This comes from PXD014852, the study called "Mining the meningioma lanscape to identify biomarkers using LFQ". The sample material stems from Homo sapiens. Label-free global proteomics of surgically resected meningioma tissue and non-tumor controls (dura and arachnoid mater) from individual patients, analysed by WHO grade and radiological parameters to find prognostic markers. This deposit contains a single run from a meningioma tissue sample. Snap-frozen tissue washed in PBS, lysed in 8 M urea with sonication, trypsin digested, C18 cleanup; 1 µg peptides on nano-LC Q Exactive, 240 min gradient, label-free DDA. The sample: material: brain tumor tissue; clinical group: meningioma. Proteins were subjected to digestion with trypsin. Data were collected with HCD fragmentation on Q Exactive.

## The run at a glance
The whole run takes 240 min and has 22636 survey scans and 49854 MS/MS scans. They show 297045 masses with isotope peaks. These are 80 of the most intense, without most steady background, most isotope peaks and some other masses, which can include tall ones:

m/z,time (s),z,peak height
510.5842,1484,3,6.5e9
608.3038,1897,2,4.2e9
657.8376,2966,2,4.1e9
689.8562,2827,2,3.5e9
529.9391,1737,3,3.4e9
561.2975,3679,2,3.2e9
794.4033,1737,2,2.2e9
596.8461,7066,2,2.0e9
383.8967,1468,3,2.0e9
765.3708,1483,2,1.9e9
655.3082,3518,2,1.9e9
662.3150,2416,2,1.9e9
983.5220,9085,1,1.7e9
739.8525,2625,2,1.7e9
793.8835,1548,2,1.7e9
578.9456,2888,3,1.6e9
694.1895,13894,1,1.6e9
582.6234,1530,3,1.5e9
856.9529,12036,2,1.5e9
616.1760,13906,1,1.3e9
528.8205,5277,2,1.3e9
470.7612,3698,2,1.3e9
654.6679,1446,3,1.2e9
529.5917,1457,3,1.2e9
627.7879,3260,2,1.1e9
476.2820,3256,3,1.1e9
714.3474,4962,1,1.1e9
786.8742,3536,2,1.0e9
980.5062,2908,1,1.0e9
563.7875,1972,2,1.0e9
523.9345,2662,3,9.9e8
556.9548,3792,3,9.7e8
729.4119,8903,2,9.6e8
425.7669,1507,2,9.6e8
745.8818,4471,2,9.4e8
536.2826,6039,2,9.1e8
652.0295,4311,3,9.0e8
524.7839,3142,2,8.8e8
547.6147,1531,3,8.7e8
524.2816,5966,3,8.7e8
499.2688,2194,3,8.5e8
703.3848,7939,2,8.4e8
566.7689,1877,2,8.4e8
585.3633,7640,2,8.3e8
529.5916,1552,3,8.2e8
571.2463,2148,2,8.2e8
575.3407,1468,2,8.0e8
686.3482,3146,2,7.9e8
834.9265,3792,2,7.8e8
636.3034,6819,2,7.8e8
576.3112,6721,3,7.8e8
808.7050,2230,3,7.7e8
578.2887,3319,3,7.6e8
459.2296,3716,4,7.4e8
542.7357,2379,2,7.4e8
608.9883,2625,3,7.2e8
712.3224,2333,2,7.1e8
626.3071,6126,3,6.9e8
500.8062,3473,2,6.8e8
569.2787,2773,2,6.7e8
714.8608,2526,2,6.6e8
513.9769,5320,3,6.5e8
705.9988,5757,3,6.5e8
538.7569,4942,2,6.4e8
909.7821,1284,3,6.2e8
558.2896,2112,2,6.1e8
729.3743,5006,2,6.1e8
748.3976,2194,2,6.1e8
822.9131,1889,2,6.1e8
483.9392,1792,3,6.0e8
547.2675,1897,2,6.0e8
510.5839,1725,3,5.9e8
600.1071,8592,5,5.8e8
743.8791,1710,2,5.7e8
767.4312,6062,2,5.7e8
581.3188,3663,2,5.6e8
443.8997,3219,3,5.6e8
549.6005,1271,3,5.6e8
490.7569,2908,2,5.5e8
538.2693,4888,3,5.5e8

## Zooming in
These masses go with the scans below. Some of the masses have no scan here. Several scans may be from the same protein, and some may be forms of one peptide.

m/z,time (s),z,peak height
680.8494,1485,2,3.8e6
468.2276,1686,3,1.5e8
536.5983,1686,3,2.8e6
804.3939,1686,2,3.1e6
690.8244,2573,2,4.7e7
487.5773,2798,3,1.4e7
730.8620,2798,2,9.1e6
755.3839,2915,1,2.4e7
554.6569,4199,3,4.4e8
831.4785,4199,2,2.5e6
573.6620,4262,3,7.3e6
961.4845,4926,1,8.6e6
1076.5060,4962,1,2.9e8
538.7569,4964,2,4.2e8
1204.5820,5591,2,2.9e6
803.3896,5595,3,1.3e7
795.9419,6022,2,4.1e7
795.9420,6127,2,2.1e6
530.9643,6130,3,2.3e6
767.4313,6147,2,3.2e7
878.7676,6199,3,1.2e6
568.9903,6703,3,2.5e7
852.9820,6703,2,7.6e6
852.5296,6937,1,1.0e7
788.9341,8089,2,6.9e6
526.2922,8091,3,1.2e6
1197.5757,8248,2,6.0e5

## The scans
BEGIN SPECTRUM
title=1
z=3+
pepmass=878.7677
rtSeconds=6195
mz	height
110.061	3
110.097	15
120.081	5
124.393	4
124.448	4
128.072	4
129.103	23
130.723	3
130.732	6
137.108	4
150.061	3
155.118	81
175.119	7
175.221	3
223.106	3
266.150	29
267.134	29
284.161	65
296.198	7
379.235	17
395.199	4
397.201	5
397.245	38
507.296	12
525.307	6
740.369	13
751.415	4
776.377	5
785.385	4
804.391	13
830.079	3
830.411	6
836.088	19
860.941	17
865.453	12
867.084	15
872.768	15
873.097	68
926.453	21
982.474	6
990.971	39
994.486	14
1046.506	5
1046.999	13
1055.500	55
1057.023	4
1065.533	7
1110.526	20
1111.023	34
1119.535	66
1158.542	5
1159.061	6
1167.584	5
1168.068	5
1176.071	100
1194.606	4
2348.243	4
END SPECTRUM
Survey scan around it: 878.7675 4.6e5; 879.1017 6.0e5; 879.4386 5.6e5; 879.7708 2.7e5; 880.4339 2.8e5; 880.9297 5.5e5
Putative IDs:
1. [Delta:H(2)C(2)]-EKLQEEMLQREEAENTLQSFR 50%
From: Vimentin (VIM, P08670), if the peptide is right
Peak annotations: 120.081 [imm. F], 128.072 [a1], 175.119 [y1], 266.150 [b2-H2O], 267.134 [b2-NH3], 284.161 [b2], 379.235 [b3-H2O], 397.245 [b3], 507.296 [b4-H2O], 525.307 [b4], 740.369 [y12++], 751.415 [y6], 776.377 [b12-H2O++], 785.385 [b12++], 804.391 [y13++], 860.941 [y14++], 865.453 [y7], 872.768 [p-H2O+++], 873.097 [p-NH3+++], 926.453 [y15++], 982.474 [y16-NH3++], 990.971 [y16++], 994.486 [y8], 1046.506 [y17-H2O++], 1046.999 [y17-NH3++], 1055.500 [y17++], 1065.533 [y9], 1110.526 [y18-H2O++], 1111.023 [y18-NH3++], 1119.535 [y18++], 1176.071 [y19++]

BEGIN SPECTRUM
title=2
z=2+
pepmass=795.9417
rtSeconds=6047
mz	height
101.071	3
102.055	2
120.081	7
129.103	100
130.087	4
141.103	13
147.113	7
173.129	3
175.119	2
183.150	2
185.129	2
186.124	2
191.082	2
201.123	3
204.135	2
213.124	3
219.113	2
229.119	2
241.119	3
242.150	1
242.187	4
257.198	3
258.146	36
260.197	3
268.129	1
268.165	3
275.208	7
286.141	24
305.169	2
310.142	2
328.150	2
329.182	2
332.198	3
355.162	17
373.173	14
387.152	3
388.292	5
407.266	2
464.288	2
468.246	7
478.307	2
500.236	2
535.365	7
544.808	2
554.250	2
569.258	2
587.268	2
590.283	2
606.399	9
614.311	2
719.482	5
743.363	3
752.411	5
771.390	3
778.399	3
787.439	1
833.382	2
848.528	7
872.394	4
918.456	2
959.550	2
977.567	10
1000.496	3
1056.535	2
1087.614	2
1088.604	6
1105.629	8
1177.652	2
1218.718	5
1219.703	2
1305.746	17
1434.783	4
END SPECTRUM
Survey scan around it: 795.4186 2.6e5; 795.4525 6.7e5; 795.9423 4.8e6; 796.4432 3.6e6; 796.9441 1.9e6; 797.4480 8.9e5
Putative IDs:
1. [Carbamidomethyl]-VESLQEEIAFLKK 85%
From: Vimentin (VIM, P08670)
Peak annotations: 101.071 [imm. Q], 102.055 [imm. E], 120.081 [imm. F], 129.103 [a1], 130.087 [y1-NH3], 147.113 [y1], 173.129 [internal-SL-CO], 185.129 [internal-IA], 201.123 [internal-SL], 219.113 [internal-AF], 242.150 [internal-LQ], 242.187 [internal-LK], 257.198 [y2-H2O], 258.146 [a2], 268.129 [b2-H2O], 275.208 [y2], 286.141 [b2], 329.182 [internal-SLQ], 332.198 [internal-IAF], 355.162 [b3-H2O], 373.173 [b3], 387.152 [internal-QEE], 388.292 [y3], 468.246 [b4-H2O], 500.236 [internal-LQEE], 535.365 [y4], 544.808 [y9-NH3++], 606.399 [y5], 614.311 [b5], 719.482 [y6], 743.363 [b6], 787.439 [p-NH3++], 848.528 [y7], 872.394 [b7], 959.550 [y8-H2O], 977.567 [y8], 1056.535 [b9], 1087.614 [y9-H2O], 1088.604 [y9-NH3], 1105.629 [y9], 1218.718 [y10], 1305.746 [y11], 1434.783 [y12]

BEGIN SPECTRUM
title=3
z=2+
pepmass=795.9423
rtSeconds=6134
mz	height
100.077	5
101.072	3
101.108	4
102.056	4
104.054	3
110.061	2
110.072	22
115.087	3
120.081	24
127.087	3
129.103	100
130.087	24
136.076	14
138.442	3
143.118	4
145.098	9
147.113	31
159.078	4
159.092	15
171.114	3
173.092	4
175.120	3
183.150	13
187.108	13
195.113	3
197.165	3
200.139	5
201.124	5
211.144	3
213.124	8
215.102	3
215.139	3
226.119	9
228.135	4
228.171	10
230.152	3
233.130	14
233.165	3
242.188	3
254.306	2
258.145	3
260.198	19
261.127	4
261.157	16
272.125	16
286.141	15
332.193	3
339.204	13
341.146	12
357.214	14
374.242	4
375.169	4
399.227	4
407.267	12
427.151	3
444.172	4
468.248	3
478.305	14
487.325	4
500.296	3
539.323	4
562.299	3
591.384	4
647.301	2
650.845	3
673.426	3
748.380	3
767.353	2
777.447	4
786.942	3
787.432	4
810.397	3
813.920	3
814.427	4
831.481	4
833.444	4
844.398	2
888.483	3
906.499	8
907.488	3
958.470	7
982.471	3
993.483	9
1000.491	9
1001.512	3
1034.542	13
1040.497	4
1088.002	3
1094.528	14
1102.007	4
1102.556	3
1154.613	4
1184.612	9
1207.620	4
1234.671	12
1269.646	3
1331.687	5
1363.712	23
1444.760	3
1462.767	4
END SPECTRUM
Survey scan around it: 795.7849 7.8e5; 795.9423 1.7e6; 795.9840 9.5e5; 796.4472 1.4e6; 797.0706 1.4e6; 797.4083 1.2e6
Putative IDs:
1. KVESLQEE[Carbamidomethyl]IAFLK 90%
From: Vimentin (VIM, P08670)
Peak annotations: 101.072 [imm. Q], 101.108 [a1], 102.056 [imm. E], 120.081 [imm. F], 129.103 [y1-H2O], 130.087 [y1-NH3], 147.113 [y1], 211.144 [b2-NH3], 228.171 [b2], 242.188 [y2-H2O], 260.198 [y2], 339.204 [b3-H2O], 357.214 [b3], 407.267 [y3], 444.172 [internal-QEE[Carbamidomethyl]], 478.305 [y4], 539.323 [b5-H2O], 591.384 [y5], 777.447 [y6], 786.942 [p-H2O++], 787.432 [p-NH3++], 814.427 [b7], 888.483 [y7-H2O], 906.499 [y7], 982.471 [b8-H2O], 1000.491 [b8], 1034.542 [y8], 1184.612 [b10], 1234.671 [y10], 1331.687 [b11], 1363.712 [y11], 1444.760 [b12], 1462.767 [y12]

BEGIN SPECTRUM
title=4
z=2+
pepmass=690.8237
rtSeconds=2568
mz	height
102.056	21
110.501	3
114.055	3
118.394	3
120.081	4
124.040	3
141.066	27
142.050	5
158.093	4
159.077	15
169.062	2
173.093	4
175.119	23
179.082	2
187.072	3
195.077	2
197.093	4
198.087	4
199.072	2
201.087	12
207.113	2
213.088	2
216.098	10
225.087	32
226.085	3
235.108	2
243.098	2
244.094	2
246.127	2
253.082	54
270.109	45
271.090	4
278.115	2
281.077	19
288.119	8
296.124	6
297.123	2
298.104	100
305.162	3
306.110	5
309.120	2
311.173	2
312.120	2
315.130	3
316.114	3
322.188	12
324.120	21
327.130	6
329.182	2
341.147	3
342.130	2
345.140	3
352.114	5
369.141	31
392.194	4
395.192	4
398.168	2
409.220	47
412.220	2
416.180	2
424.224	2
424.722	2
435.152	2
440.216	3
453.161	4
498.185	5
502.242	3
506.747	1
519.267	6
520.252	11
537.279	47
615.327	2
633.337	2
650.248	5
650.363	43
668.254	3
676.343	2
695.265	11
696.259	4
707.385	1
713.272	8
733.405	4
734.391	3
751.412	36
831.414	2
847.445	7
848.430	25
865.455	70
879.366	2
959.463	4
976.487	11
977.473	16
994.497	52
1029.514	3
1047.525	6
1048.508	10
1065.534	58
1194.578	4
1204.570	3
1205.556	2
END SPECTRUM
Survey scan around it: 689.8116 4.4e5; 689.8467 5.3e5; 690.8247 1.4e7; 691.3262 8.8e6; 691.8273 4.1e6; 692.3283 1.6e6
Putative IDs:
1. [Carbamidomethyl]-EEAENTLQSFR 70%
2. E[Carbamidomethyl]EAENTLQSFR 15%
From: Vimentin (VIM, P08670)
Peak annotations (first sequence): 102.056 [imm. E], 120.081 [imm. F], 158.093 [y1-NH3], 159.077 [a1], 173.093 [internal-EA-CO], 175.119 [y1], 187.072 [b1], 198.087 [internal-NT-H2O], 201.087 [internal-EA], 207.113 [internal-SF-CO], 216.098 [internal-NT], 226.085 [internal-EN-H2O], 235.108 [internal-SF], 244.094 [internal-EN], 288.119 [a2], 298.104 [b2-H2O], 305.162 [y2-NH3], 311.173 [internal-NTL-H2O], 315.130 [internal-AEN], 316.114 [b2], 322.188 [y2], 327.130 [internal-ENT-H2O], 329.182 [internal-NTL], 345.140 [internal-ENT], 369.141 [b3-H2O], 392.194 [y3-NH3], 409.220 [y3], 416.180 [internal-AENT], 424.224 [y7-H2O++], 424.722 [y7-NH3++], 498.185 [b4-H2O], 519.267 [y4-H2O], 520.252 [y4-NH3], 537.279 [y4], 633.337 [y5-NH3], 650.363 [y5], 713.272 [b6-H2O], 733.405 [y6-H2O], 734.391 [y6-NH3], 751.412 [y6], 847.445 [y7-H2O], 848.430 [y7-NH3], 865.455 [y7], 976.487 [y8-H2O], 977.473 [y8-NH3], 994.497 [y8], 1047.525 [y9-H2O], 1048.508 [y9-NH3], 1065.534 [y9], 1194.578 [y10]

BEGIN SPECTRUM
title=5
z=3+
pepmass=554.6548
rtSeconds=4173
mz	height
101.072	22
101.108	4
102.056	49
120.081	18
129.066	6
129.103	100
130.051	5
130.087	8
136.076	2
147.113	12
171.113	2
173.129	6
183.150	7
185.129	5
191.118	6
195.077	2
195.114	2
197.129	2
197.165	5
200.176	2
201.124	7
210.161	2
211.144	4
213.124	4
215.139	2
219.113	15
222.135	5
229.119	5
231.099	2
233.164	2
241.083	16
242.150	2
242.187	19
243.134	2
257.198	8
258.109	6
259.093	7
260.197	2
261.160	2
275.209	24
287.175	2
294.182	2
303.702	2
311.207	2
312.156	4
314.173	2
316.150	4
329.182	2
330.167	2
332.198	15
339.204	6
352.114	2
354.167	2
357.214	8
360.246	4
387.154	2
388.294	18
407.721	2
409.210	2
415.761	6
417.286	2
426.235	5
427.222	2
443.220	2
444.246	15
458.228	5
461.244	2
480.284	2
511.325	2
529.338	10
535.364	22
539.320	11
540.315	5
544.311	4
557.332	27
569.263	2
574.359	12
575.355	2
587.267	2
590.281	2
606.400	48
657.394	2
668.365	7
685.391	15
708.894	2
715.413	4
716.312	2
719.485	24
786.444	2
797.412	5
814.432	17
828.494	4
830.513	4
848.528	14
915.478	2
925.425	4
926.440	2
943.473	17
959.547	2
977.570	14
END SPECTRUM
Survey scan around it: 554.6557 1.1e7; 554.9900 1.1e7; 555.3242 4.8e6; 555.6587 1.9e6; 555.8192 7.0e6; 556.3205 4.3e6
Compared with scan 3, this peptide measures about 71.07 Da heavier. The peaks in common include scan 3's b3, b7 and y1. Moved by the same mass: that scan's y6 to 848.528 (y7 here), y7 to 977.570 (y8 here).
Putative IDs:
1. KVESLQEEIAFLKK 99%
From: Vimentin (VIM, P08670)
Peak annotations: 101.072 [imm. Q], 101.108 [a1], 102.056 [imm. E], 120.081 [imm. F], 129.103 [y1-H2O], 130.087 [y1-NH3], 147.113 [y1], 173.129 [internal-SL-CO], 185.129 [internal-IA], 191.118 [internal-AF-CO], 200.176 [a2], 201.124 [internal-SL], 210.161 [b2-H2O], 211.144 [b2-NH3], 215.139 [internal-EI-CO], 219.113 [internal-AF], 229.119 [internal-VE], 231.099 [internal-EE-CO], 233.164 [internal-FL-CO], 241.083 [internal-EE-H2O], 242.150 [internal-LQ], 242.187 [internal-LK], 243.134 [internal-EI], 257.198 [y2-H2O], 258.109 [internal-QE], 259.093 [internal-EE], 261.160 [internal-FL], 275.209 [y2], 303.702 [y5++], 312.156 [internal-ESL-H2O], 314.173 [internal-EIA], 316.150 [internal-VES], 329.182 [internal-SLQ], 330.167 [internal-ESL], 332.198 [internal-IAF], 339.204 [b3-H2O], 357.214 [b3], 360.246 [y6++], 387.154 [internal-QEE], 388.294 [y3], 407.721 [b7++], 415.761 [y7-H2O++], 426.235 [b4-H2O], 427.222 [b4-NH3], 444.246 [b4], 458.228 [internal-ESLQ], 461.244 [internal-EIAF], 480.284 [y8-H2O++], 529.338 [a5], 535.364 [y4], 539.320 [b5-H2O], 544.311 [y9-H2O++], 557.332 [b5], 606.400 [y5], 657.394 [a6], 668.365 [b6-NH3], 685.391 [b6], 708.894 [y12-H2O++], 719.485 [y6], 786.444 [a7], 797.412 [b7-NH3], 814.432 [b7], 830.513 [y7-H2O], 848.528 [y7], 915.478 [a8], 943.473 [b8], 977.570 [y8]

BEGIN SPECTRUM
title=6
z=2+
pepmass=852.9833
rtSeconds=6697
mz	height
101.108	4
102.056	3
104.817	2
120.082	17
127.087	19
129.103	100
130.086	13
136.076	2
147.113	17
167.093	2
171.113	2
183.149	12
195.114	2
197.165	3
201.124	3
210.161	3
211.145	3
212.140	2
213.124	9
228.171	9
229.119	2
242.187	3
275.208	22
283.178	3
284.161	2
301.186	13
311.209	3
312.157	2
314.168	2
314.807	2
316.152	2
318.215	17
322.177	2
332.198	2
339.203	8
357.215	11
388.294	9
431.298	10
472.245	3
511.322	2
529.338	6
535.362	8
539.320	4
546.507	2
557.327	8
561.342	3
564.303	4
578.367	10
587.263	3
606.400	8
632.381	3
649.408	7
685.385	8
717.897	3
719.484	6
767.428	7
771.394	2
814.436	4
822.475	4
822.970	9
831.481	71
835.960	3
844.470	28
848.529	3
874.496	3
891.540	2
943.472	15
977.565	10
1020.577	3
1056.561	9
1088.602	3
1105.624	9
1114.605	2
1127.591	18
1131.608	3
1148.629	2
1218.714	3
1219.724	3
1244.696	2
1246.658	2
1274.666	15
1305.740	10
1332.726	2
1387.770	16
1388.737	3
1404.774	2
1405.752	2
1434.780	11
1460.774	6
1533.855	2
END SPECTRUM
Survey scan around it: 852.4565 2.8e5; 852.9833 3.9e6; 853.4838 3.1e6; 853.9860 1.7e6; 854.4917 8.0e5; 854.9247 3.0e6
Against scan 5, this peptide measures about 43.01 Da heavier. The peaks in common include scan 5's b3, b5, b6, b7, b8 and y1. Shifted by that mass: scan 5's y2 to 318.215, y3 to 431.298, y4 to 578.367, y5 to 649.408, y7 to 891.540.
Putative IDs:
1. KVESLQEEIAFLK[Carbamyl]K 90%
From: Vimentin (VIM, P08670)
Peak annotations: 101.108 [a1], 102.056 [imm. E], 120.082 [imm. F], 129.103 [y1-H2O], 130.086 [y1-NH3], 147.113 [y1], 201.124 [internal-SL], 210.161 [b2-H2O], 211.145 [b2-NH3], 228.171 [b2], 229.119 [internal-VE], 301.186 [y2-NH3], 316.152 [internal-VES], 318.215 [y2], 332.198 [internal-IAF], 339.203 [b3-H2O], 357.215 [b3], 431.298 [y3], 472.245 [b8++], 529.338 [a5], 539.320 [b5-H2O], 557.327 [b5], 561.342 [y4-NH3], 564.303 [b10++], 578.367 [y4], 632.381 [y5-NH3], 649.408 [y5], 685.385 [b6], 814.436 [b7], 844.470 [p-NH3++], 874.496 [y7-NH3], 891.540 [y7], 943.472 [b8], 1020.577 [y8], 1056.561 [b9], 1127.591 [b10], 1131.608 [y9-NH3], 1148.629 [y9], 1244.696 [y10-NH3], 1274.666 [b11], 1387.770 [b12], 1460.774 [y12-NH3]

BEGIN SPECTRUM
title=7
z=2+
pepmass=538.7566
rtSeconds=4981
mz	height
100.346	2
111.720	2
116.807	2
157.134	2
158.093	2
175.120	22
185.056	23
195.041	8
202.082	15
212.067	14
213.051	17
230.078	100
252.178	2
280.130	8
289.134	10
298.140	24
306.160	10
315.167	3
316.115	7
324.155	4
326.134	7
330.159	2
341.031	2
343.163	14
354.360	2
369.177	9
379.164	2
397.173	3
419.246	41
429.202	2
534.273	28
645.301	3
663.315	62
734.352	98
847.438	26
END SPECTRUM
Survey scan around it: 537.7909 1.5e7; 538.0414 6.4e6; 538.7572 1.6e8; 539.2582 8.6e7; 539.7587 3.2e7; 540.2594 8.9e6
Putative IDs:
1. DNLAEDIMR 99%
From: Vimentin (VIM, P08670)
Peak annotations: 158.093 [y1-NH3], 175.120 [y1], 202.082 [a2], 212.067 [b2-H2O], 213.051 [b2-NH3], 230.078 [b2], 289.134 [y2-NH3], 306.160 [y2], 315.167 [a3], 316.115 [internal-AED], 326.134 [b3-NH3], 343.163 [b3], 397.173 [b4-NH3], 419.246 [y3], 429.202 [internal-LAED], 534.273 [y4], 645.301 [y5-H2O], 663.315 [y5], 734.352 [y6], 847.438 [y7]

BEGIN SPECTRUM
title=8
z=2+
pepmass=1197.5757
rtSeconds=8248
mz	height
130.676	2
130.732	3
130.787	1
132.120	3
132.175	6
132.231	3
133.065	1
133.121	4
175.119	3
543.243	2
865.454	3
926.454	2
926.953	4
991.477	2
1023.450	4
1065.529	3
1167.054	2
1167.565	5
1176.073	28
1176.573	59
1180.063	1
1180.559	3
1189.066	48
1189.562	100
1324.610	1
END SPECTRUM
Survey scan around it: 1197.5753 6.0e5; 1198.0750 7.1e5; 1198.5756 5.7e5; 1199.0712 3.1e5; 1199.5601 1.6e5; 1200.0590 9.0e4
Putative IDs:
1. [Carbamyl]-LQEEMLQREEAENTLQSFR 35%
From: Vimentin (VIM, P08670), if the peptide is right
Peak annotations: 175.119 [y1], 543.243 [b4], 865.454 [y7], 926.454 [y15++], 926.953 [y15++ 13C], 1065.529 [y9], 1176.573 [y10-H2O], 1189.066 [p-NH3++], 1189.562 [p-NH3++ 13C]

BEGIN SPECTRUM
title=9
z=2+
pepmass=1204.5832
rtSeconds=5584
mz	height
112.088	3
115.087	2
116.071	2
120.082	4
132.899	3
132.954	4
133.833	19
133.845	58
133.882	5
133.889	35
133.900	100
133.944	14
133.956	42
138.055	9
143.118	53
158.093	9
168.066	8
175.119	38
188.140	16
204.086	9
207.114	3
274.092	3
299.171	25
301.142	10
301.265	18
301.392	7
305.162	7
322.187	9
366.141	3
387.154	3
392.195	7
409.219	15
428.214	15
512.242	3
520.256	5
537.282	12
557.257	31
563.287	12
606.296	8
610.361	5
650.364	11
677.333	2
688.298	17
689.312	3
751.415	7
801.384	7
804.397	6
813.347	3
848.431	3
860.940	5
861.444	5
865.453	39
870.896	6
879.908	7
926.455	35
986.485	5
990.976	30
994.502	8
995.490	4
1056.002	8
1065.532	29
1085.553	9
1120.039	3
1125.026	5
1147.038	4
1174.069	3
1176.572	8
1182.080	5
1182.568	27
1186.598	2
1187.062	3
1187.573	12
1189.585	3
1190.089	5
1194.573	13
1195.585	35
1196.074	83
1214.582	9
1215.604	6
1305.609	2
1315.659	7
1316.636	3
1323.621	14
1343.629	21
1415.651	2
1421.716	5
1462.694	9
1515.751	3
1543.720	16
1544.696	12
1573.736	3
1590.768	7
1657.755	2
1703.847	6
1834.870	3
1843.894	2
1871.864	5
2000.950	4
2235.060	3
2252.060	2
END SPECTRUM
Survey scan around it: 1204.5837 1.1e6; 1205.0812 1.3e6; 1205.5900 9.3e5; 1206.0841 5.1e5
Putative IDs:
1. [Carbamidomethyl]-LQEEMLQREEAENTLQSFR 70%
From: Vimentin (VIM, P08670), if the peptide is right
Peak annotations: 112.088 [imm. R-NH3], 120.082 [imm. F], 143.118 [a1], 158.093 [y1-NH3], 175.119 [y1], 299.171 [b2], 305.162 [y2-NH3], 322.187 [y2], 387.154 [internal-QEE], 392.195 [y3-NH3], 409.219 [y3], 428.214 [b3], 520.256 [y4-NH3], 537.282 [y4], 557.257 [b4], 650.364 [y5], 688.298 [b5], 751.415 [y6], 801.384 [b6], 804.397 [y13++], 848.431 [y7-NH3], 860.940 [y14++], 861.444 [y14++ 13C], 865.453 [y7], 870.896 [b14-H2O++], 879.908 [b14++], 926.455 [y15++], 990.976 [y16++], 994.502 [y8], 1065.532 [y9], 1085.553 [b8], 1176.572 [y10-H2O], 1186.598 [a9], 1194.573 [y10], 1195.585 [p-H2O++], 1196.074 [p-NH3++], 1214.582 [b9], 1305.609 [y11-H2O], 1323.621 [y11], 1343.629 [b10], 1462.694 [y12-NH3], 1543.720 [b12], 1590.768 [y13-NH3], 1657.755 [b13], 1703.847 [y14-NH3], 1834.870 [y15-NH3], 1843.894 [a15], 1871.864 [b15]

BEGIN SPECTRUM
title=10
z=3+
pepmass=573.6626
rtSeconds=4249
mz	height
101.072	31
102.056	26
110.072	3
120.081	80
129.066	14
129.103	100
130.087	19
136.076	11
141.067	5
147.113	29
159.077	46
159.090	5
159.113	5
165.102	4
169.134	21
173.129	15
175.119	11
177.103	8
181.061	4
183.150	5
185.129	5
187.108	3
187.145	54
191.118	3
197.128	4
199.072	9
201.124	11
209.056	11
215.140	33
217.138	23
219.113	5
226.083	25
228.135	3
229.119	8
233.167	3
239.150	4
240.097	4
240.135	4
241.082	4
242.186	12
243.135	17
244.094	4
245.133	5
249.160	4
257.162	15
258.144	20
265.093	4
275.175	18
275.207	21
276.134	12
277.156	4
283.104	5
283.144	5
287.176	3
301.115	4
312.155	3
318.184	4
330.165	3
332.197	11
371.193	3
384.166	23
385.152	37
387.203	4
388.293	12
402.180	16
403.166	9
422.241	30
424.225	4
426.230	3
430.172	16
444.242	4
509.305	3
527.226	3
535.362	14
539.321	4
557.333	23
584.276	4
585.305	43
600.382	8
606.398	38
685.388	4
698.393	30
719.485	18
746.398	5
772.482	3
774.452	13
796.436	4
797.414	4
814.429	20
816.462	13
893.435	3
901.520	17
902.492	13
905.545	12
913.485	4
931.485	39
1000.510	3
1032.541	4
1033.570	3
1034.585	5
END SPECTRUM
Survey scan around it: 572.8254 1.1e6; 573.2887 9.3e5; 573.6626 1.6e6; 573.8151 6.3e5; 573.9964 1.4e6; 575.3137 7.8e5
Against scan 5, the neutral mass is about 57.02 Da heavier. Shared peaks include that scan's b6, b7, y1, y2, y3, y4, y5 and y6. Moved by the same mass: scan 5's b8 to 1000.510, y7 to 905.545, y8 to 1034.585.
Putative IDs:
1. KVESLQEE[Carbamidomethyl]IAFLKK 90%
From: Vimentin (VIM, P08670)
Peak annotations: 101.072 [imm. Q], 102.056 [imm. E], 120.081 [imm. F], 129.103 [y1-H2O], 130.087 [y1-NH3], 147.113 [y1], 275.207 [y2], 312.155 [internal-ESL-H2O], 330.165 [internal-ESL], 332.197 [internal-IAF], 371.193 [internal-LQE], 388.293 [y3], 426.230 [b4-H2O], 444.242 [b4], 535.362 [y4], 539.321 [b5-H2O], 557.333 [b5], 606.398 [y5], 685.388 [b6], 719.485 [y6], 746.398 [y12++], 797.414 [b7-NH3], 814.429 [b7], 905.545 [y7], 1000.510 [b8], 1034.585 [y8]

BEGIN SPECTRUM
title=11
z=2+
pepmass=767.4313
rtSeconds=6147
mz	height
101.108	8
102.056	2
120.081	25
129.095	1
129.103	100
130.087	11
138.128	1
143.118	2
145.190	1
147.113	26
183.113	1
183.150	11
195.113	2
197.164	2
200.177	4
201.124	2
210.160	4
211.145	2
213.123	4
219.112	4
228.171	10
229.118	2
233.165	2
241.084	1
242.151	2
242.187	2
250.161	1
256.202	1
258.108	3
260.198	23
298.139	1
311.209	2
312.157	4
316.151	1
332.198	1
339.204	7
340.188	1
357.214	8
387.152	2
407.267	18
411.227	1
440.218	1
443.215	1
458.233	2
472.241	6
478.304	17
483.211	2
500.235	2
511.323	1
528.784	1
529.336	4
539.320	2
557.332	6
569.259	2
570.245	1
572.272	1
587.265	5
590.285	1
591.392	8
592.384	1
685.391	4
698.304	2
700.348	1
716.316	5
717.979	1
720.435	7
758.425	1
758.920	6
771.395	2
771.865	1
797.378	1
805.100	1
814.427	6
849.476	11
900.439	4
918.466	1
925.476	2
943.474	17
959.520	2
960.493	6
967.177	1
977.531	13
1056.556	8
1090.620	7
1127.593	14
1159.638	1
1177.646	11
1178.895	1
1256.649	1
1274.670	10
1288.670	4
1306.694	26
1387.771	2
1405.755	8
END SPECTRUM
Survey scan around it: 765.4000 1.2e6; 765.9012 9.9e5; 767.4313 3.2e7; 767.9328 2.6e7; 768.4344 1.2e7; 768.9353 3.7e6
Compared with scan 3, this peptide measures about 57.02 Da lighter. Recurring here: scan 3's b2, b3, b7, y1, y2, y3, y4 and y5. Moved by the same mass: that scan's b8 to 943.474, b10 to 1127.593, b11 to 1274.670, y6 to 720.435, y7 to 849.476.
Putative IDs:
1. KVESLQEEIAFLK 99%
From: Vimentin (VIM, P08670)
Peak annotations: 101.108 [a1], 102.056 [imm. E], 120.081 [imm. F], 129.103 [y1-H2O], 130.087 [y1-NH3], 147.113 [y1], 183.113 [internal-SL-H2O], 200.177 [a2], 201.124 [internal-SL], 210.160 [b2-H2O], 211.145 [b2-NH3], 219.112 [internal-AF], 228.171 [b2], 229.118 [internal-VE], 242.151 [internal-LQ], 242.187 [y2-H2O], 258.108 [internal-QE], 260.198 [y2], 298.139 [internal-VES-H2O], 316.151 [internal-VES], 332.198 [internal-IAF], 339.204 [b3-H2O], 340.188 [b3-NH3], 357.214 [b3], 387.152 [internal-QEE], 407.267 [y3], 443.215 [internal-EEIA], 472.241 [b8++], 478.304 [y4], 500.235 [internal-LQEE], 528.784 [b9++], 529.336 [a5], 539.320 [b5-H2O], 557.332 [b5], 591.392 [y5], 685.391 [b6], 720.435 [y6], 758.425 [p-H2O++], 758.920 [p-NH3++], 814.427 [b7], 849.476 [y7], 925.476 [b8-H2O], 943.474 [b8], 959.520 [y8-H2O], 960.493 [y8-NH3], 977.531 [y8], 1056.556 [b9], 1090.620 [y9], 1127.593 [b10], 1159.638 [y10-H2O], 1177.646 [y10], 1256.649 [b11-H2O], 1274.670 [b11], 1288.670 [y11-H2O], 1306.694 [y11], 1387.771 [b12], 1405.755 [y12]

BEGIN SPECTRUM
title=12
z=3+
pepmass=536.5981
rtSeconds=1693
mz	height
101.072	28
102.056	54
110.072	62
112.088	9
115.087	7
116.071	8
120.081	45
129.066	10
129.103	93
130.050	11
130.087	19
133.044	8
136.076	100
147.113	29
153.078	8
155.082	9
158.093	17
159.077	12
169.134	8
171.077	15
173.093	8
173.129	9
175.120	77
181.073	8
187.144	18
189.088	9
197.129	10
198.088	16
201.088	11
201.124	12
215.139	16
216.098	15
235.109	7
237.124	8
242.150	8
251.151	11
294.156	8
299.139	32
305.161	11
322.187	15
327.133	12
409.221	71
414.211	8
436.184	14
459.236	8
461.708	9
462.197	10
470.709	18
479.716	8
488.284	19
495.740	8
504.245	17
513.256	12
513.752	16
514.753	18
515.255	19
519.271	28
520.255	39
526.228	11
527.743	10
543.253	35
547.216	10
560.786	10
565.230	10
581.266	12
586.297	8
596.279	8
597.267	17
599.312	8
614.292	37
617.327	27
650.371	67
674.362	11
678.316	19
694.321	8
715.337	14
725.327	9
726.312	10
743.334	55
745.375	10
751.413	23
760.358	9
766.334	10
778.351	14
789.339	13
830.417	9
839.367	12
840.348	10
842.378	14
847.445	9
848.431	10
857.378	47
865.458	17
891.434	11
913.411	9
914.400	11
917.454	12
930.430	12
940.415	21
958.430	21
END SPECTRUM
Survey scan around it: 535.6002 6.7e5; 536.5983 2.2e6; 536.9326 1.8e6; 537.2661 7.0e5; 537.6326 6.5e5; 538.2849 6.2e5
Putative IDs:
1. QREEAENTLQSFR 99%
From: Vimentin (VIM, P08670)
Peak annotations: 101.072 [a1], 102.056 [imm. E], 112.088 [imm. R-NH3], 120.081 [imm. F], 158.093 [y1-NH3], 173.093 [internal-EA-CO], 175.120 [y1], 187.144 [internal-TL-CO], 197.129 [internal-TL-H2O], 198.088 [internal-NT-H2O], 201.088 [internal-EA], 215.139 [internal-TL], 216.098 [internal-NT], 235.109 [internal-SF], 242.150 [internal-LQ], 299.139 [b5-NH3++], 305.161 [y2-NH3], 322.187 [y2], 409.221 [y3], 414.211 [b3], 470.709 [b8-H2O++], 479.716 [b8++], 515.255 [a4], 519.271 [y4-H2O], 520.255 [y4-NH3], 526.228 [b4-NH3], 527.743 [b9-NH3++], 543.253 [b4], 586.297 [a5], 596.279 [b5-H2O], 597.267 [b5-NH3], 614.292 [b5], 650.371 [y5], 715.337 [a6], 725.327 [b6-H2O], 726.312 [b6-NH3], 743.334 [b6], 751.413 [y6], 839.367 [b7-H2O], 840.348 [b7-NH3], 847.445 [y7-H2O], 848.431 [y7-NH3], 857.378 [b7], 865.458 [y7], 930.430 [a8], 940.415 [b8-H2O], 958.430 [b8]

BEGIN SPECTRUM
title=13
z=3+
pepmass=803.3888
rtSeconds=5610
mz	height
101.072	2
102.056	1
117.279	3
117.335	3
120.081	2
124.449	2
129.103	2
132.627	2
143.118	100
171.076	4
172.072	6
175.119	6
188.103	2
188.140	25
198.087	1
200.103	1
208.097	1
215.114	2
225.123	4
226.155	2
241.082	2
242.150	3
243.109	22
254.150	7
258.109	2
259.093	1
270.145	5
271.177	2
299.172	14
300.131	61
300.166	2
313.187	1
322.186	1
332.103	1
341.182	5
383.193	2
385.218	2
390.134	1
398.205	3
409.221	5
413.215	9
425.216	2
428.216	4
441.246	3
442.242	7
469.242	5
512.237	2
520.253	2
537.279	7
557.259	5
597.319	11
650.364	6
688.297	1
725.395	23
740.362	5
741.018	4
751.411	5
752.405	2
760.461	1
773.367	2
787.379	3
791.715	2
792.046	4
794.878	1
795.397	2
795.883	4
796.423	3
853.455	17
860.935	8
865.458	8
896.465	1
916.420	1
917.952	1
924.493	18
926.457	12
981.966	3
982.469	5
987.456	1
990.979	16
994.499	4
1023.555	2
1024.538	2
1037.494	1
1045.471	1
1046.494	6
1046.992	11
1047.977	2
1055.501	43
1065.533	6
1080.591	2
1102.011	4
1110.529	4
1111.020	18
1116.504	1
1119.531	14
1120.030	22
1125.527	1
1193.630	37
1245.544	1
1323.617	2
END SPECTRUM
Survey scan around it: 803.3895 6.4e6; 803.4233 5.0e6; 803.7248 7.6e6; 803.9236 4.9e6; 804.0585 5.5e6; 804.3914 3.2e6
Against scan 12, this peptide measures about 800.37 Da heavier. Recurring here: that scan's y1, y2, y3, y5, y6 and y7.
Putative IDs:
1. [Carbamidomethyl]-LQEEMLQREEAENTLQSFR 90%
From: Vimentin (VIM, P08670)
Peak annotations: 101.072 [imm. Q], 102.056 [imm. E], 120.081 [imm. F], 143.118 [a1], 175.119 [y1], 241.082 [internal-EE-H2O], 242.150 [internal-LQ], 258.109 [internal-QE], 259.093 [internal-EE], 271.177 [a2], 299.172 [b2], 322.186 [y2], 390.134 [internal-EEM], 409.221 [y3], 428.216 [b3], 520.253 [y4-NH3], 537.279 [y4], 557.259 [b4], 650.364 [y5], 688.297 [b5], 740.362 [y12++], 751.411 [y6], 795.397 [y13-H2O++], 795.883 [y13-NH3++], 860.935 [y14++], 865.458 [y7], 917.952 [y15-NH3++], 926.457 [y15++], 981.966 [y16-H2O++], 982.469 [y16-NH3++], 990.979 [y16++], 994.499 [y8], 1046.494 [y17-H2O++], 1046.992 [y17-NH3++], 1055.501 [y17++], 1065.533 [y9], 1110.529 [y18-H2O++], 1111.020 [y18-NH3++], 1119.531 [y18++], 1120.030 [y18++ 13C], 1323.617 [y11]

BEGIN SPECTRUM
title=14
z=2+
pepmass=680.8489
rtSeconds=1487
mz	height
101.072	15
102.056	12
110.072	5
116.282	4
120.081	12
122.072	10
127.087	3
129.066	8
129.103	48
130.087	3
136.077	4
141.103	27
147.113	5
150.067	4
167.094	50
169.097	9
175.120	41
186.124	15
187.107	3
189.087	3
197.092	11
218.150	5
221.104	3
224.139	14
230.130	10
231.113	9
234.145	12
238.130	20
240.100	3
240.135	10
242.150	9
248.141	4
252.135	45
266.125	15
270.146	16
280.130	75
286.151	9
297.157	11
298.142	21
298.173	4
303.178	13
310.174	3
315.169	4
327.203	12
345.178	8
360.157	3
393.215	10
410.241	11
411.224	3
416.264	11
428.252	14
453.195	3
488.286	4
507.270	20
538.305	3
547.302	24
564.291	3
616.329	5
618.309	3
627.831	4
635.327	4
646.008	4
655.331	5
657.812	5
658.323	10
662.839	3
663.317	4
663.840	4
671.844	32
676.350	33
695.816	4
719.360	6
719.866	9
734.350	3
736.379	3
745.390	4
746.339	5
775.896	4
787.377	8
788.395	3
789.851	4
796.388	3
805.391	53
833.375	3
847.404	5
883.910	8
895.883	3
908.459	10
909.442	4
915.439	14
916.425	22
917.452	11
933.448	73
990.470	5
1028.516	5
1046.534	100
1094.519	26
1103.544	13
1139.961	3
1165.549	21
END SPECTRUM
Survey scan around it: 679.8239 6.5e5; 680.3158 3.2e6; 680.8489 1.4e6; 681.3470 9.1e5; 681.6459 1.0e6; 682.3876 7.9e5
Putative IDs:
1. EK[Carbamidomethyl]LQEEMLQR 40%
2. [Carbamidomethyl]-EKLQEEMLQR 30%
From: Vimentin (VIM, P08670), if the peptide is right
Peak annotations (first sequence): 101.072 [imm. Q], 102.056 [a1], 175.120 [y1], 242.150 [internal-LQ], 286.151 [y2-NH3], 297.157 [b2-H2O], 298.142 [b2-NH3], 303.178 [y2], 315.169 [b2], 410.241 [b3-H2O], 411.224 [b3-NH3], 416.264 [y3], 428.252 [b3], 538.305 [b4-H2O], 547.302 [y4], 616.329 [y9++], 671.844 [p-H2O++], 676.350 [y5], 787.377 [y6-H2O], 796.388 [b6-H2O], 805.391 [y6], 915.439 [y7-H2O], 916.425 [y7-NH3], 933.448 [y7], 1028.516 [y8-H2O], 1046.534 [y8]

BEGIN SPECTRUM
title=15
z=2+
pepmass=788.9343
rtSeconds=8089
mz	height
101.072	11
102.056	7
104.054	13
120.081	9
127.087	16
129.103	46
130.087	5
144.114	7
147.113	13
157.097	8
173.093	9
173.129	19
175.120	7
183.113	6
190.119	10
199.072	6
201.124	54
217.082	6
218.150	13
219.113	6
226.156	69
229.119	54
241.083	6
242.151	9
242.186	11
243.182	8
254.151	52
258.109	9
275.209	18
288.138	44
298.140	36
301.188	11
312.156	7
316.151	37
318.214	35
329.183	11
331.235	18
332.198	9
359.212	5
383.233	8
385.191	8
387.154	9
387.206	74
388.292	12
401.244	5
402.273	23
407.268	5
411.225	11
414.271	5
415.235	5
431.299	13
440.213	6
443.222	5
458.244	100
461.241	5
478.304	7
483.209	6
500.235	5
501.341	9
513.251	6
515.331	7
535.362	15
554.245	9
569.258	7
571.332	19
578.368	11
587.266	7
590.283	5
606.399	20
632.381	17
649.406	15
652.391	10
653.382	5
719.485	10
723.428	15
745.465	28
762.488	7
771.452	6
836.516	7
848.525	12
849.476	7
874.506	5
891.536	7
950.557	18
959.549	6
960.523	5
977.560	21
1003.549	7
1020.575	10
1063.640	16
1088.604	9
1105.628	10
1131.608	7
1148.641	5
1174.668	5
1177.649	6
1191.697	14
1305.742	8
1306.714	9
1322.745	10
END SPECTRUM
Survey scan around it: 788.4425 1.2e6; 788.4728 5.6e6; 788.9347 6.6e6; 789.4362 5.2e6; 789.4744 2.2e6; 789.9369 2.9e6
Relative to scan 6, the neutral mass is about 128.10 Da lighter. Shared peaks include scan 6's y1, y2, y3, y4, y5, y7, y8 and y9. Moved by the same mass: that scan's b3 to 229.119 (b2 here).
Putative IDs:
1. VESLQEEIAFLK[Carbamyl]K 90%
From: Vimentin (VIM, P08670)
Peak annotations: 101.072 [imm. Q], 102.056 [imm. E], 120.081 [imm. F], 129.103 [y1-H2O], 130.087 [y1-NH3], 147.113 [y1], 201.124 [a2], 229.119 [b2], 298.140 [b3-H2O], 301.188 [y2-NH3], 316.151 [b3], 318.214 [y2], 329.183 [internal-SLQ], 332.198 [internal-IAF], 387.154 [internal-QEE], 411.225 [b4-H2O], 414.271 [y3-NH3], 431.299 [y3], 461.241 [internal-EIAF], 500.235 [internal-LQEE], 578.368 [y4], 632.381 [y5-NH3], 649.406 [y5], 745.465 [y6-NH3], 762.488 [y6], 874.506 [y7-NH3], 891.536 [y7], 1003.549 [y8-NH3], 1020.575 [y8], 1131.608 [y9-NH3], 1148.641 [y9]

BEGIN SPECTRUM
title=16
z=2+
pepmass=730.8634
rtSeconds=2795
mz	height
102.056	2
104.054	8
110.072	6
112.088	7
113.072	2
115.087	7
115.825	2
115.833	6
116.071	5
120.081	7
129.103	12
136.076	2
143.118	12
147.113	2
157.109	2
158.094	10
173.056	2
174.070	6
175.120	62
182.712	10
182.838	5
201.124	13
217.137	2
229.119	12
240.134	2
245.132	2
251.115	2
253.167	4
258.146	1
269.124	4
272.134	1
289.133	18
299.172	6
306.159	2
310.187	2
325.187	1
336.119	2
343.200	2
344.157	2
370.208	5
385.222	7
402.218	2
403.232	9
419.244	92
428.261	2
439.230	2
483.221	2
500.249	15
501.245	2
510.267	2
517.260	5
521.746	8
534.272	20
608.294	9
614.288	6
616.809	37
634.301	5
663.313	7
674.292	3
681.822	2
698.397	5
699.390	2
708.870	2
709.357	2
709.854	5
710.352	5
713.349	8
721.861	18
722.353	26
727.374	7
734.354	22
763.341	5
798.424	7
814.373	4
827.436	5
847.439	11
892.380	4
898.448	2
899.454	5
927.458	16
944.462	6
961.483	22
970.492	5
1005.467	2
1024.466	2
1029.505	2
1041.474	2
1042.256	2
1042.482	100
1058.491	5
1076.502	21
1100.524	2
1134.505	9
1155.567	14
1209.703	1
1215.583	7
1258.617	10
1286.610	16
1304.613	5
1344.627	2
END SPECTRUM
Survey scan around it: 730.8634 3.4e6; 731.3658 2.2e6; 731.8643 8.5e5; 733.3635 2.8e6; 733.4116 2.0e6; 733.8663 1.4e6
Against scan 7, the neutral mass is about 384.21 Da heavier. Shared peaks include that scan's y1, y2, y3, y4, y5, y6 and y7. Shifted by that mass: that scan's b2 to 614.288 (b5 here), b3 to 727.374 (b6 here).
Putative IDs:
1. VERDNLAEDIMR 99%
From: Vimentin (VIM, P08670)
Peak annotations: 102.056 [imm. E], 104.054 [imm. M], 112.088 [imm. R-NH3], 157.109 [y1-H2O], 158.094 [y1-NH3], 175.120 [y1], 201.124 [a2], 217.137 [internal-IM-CO], 229.119 [b2], 245.132 [internal-IM], 272.134 [internal-RD], 289.133 [y2-NH3], 299.172 [internal-NLA], 306.159 [y2], 385.222 [b3], 402.218 [y3-NH3], 419.244 [y3], 483.221 [b4-NH3], 500.249 [b4], 521.746 [b9++], 534.272 [y4], 608.294 [y10-NH3++], 614.288 [b5], 616.809 [y10++], 663.313 [y5], 709.357 [b6-H2O], 710.352 [b6-NH3], 721.861 [p-H2O++], 722.353 [p-NH3++], 727.374 [b6], 734.354 [y6], 798.424 [b7], 847.439 [y7], 927.458 [b8], 944.462 [y8-NH3], 961.483 [y8], 1024.466 [b9-H2O], 1042.482 [b9], 1058.491 [y9-H2O], 1076.502 [y9], 1155.567 [b10], 1215.583 [y10-NH3], 1258.617 [a11], 1286.610 [b11], 1344.627 [y11-NH3]

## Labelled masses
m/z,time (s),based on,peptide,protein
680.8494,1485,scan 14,EK[Carbamidomethyl]LQEEMLQR (only a guess),"VIM, if the peptide is right"
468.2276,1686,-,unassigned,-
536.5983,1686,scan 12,QREEAENTLQSFR,VIM
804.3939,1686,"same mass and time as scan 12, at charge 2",QREEAENTLQSFR,VIM
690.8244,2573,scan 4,[Carbamidomethyl]-EEAENTLQSFR (site uncertain),VIM
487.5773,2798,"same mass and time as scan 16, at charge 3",VERDNLAEDIMR,VIM
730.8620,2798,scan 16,VERDNLAEDIMR,VIM
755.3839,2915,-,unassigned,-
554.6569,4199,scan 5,KVESLQEEIAFLKK,VIM
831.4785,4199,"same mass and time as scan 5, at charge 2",KVESLQEEIAFLKK,VIM
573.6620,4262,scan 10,KVESLQEE[Carbamidomethyl]IAFLKK,VIM
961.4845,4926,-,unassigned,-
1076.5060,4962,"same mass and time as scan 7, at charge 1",DNLAEDIMR,VIM
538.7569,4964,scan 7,DNLAEDIMR,VIM
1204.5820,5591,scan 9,[Carbamidomethyl]-LQEEMLQREEAENTLQSFR (uncertain),"VIM, if the peptide is right"
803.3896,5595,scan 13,[Carbamidomethyl]-LQEEMLQREEAENTLQSFR,VIM
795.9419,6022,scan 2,[Carbamidomethyl]-VESLQEEIAFLKK,VIM
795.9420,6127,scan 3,KVESLQEE[Carbamidomethyl]IAFLK,VIM
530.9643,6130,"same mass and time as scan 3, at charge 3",KVESLQEE[Carbamidomethyl]IAFLK,VIM
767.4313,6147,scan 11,KVESLQEEIAFLK,VIM
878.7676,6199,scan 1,[Delta:H(2)C(2)]-EKLQEEMLQREEAENTLQSFR (uncertain),"VIM, if the peptide is right"
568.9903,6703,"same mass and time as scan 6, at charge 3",KVESLQEEIAFLK[Carbamyl]K,VIM
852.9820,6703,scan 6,KVESLQEEIAFLK[Carbamyl]K,VIM
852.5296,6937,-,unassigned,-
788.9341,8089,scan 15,VESLQEEIAFLK[Carbamyl]K,VIM
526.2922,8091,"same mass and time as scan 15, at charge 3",VESLQEEIAFLK[Carbamyl]K,VIM
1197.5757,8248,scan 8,[Carbamyl]-LQEEMLQREEAENTLQSFR (only a guess),"VIM, if the peptide is right"

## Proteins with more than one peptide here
- Scans 2, 3, 4, 5, 6, 7, 10, 11, 12, 13, 15 and 16: 8 peptides of Vimentin (VIM, P08670). These scans cover residues 173-184, 189-207 and 223-236 of its 466 residues. Scans 1, 8, 9 and 14 may belong here too.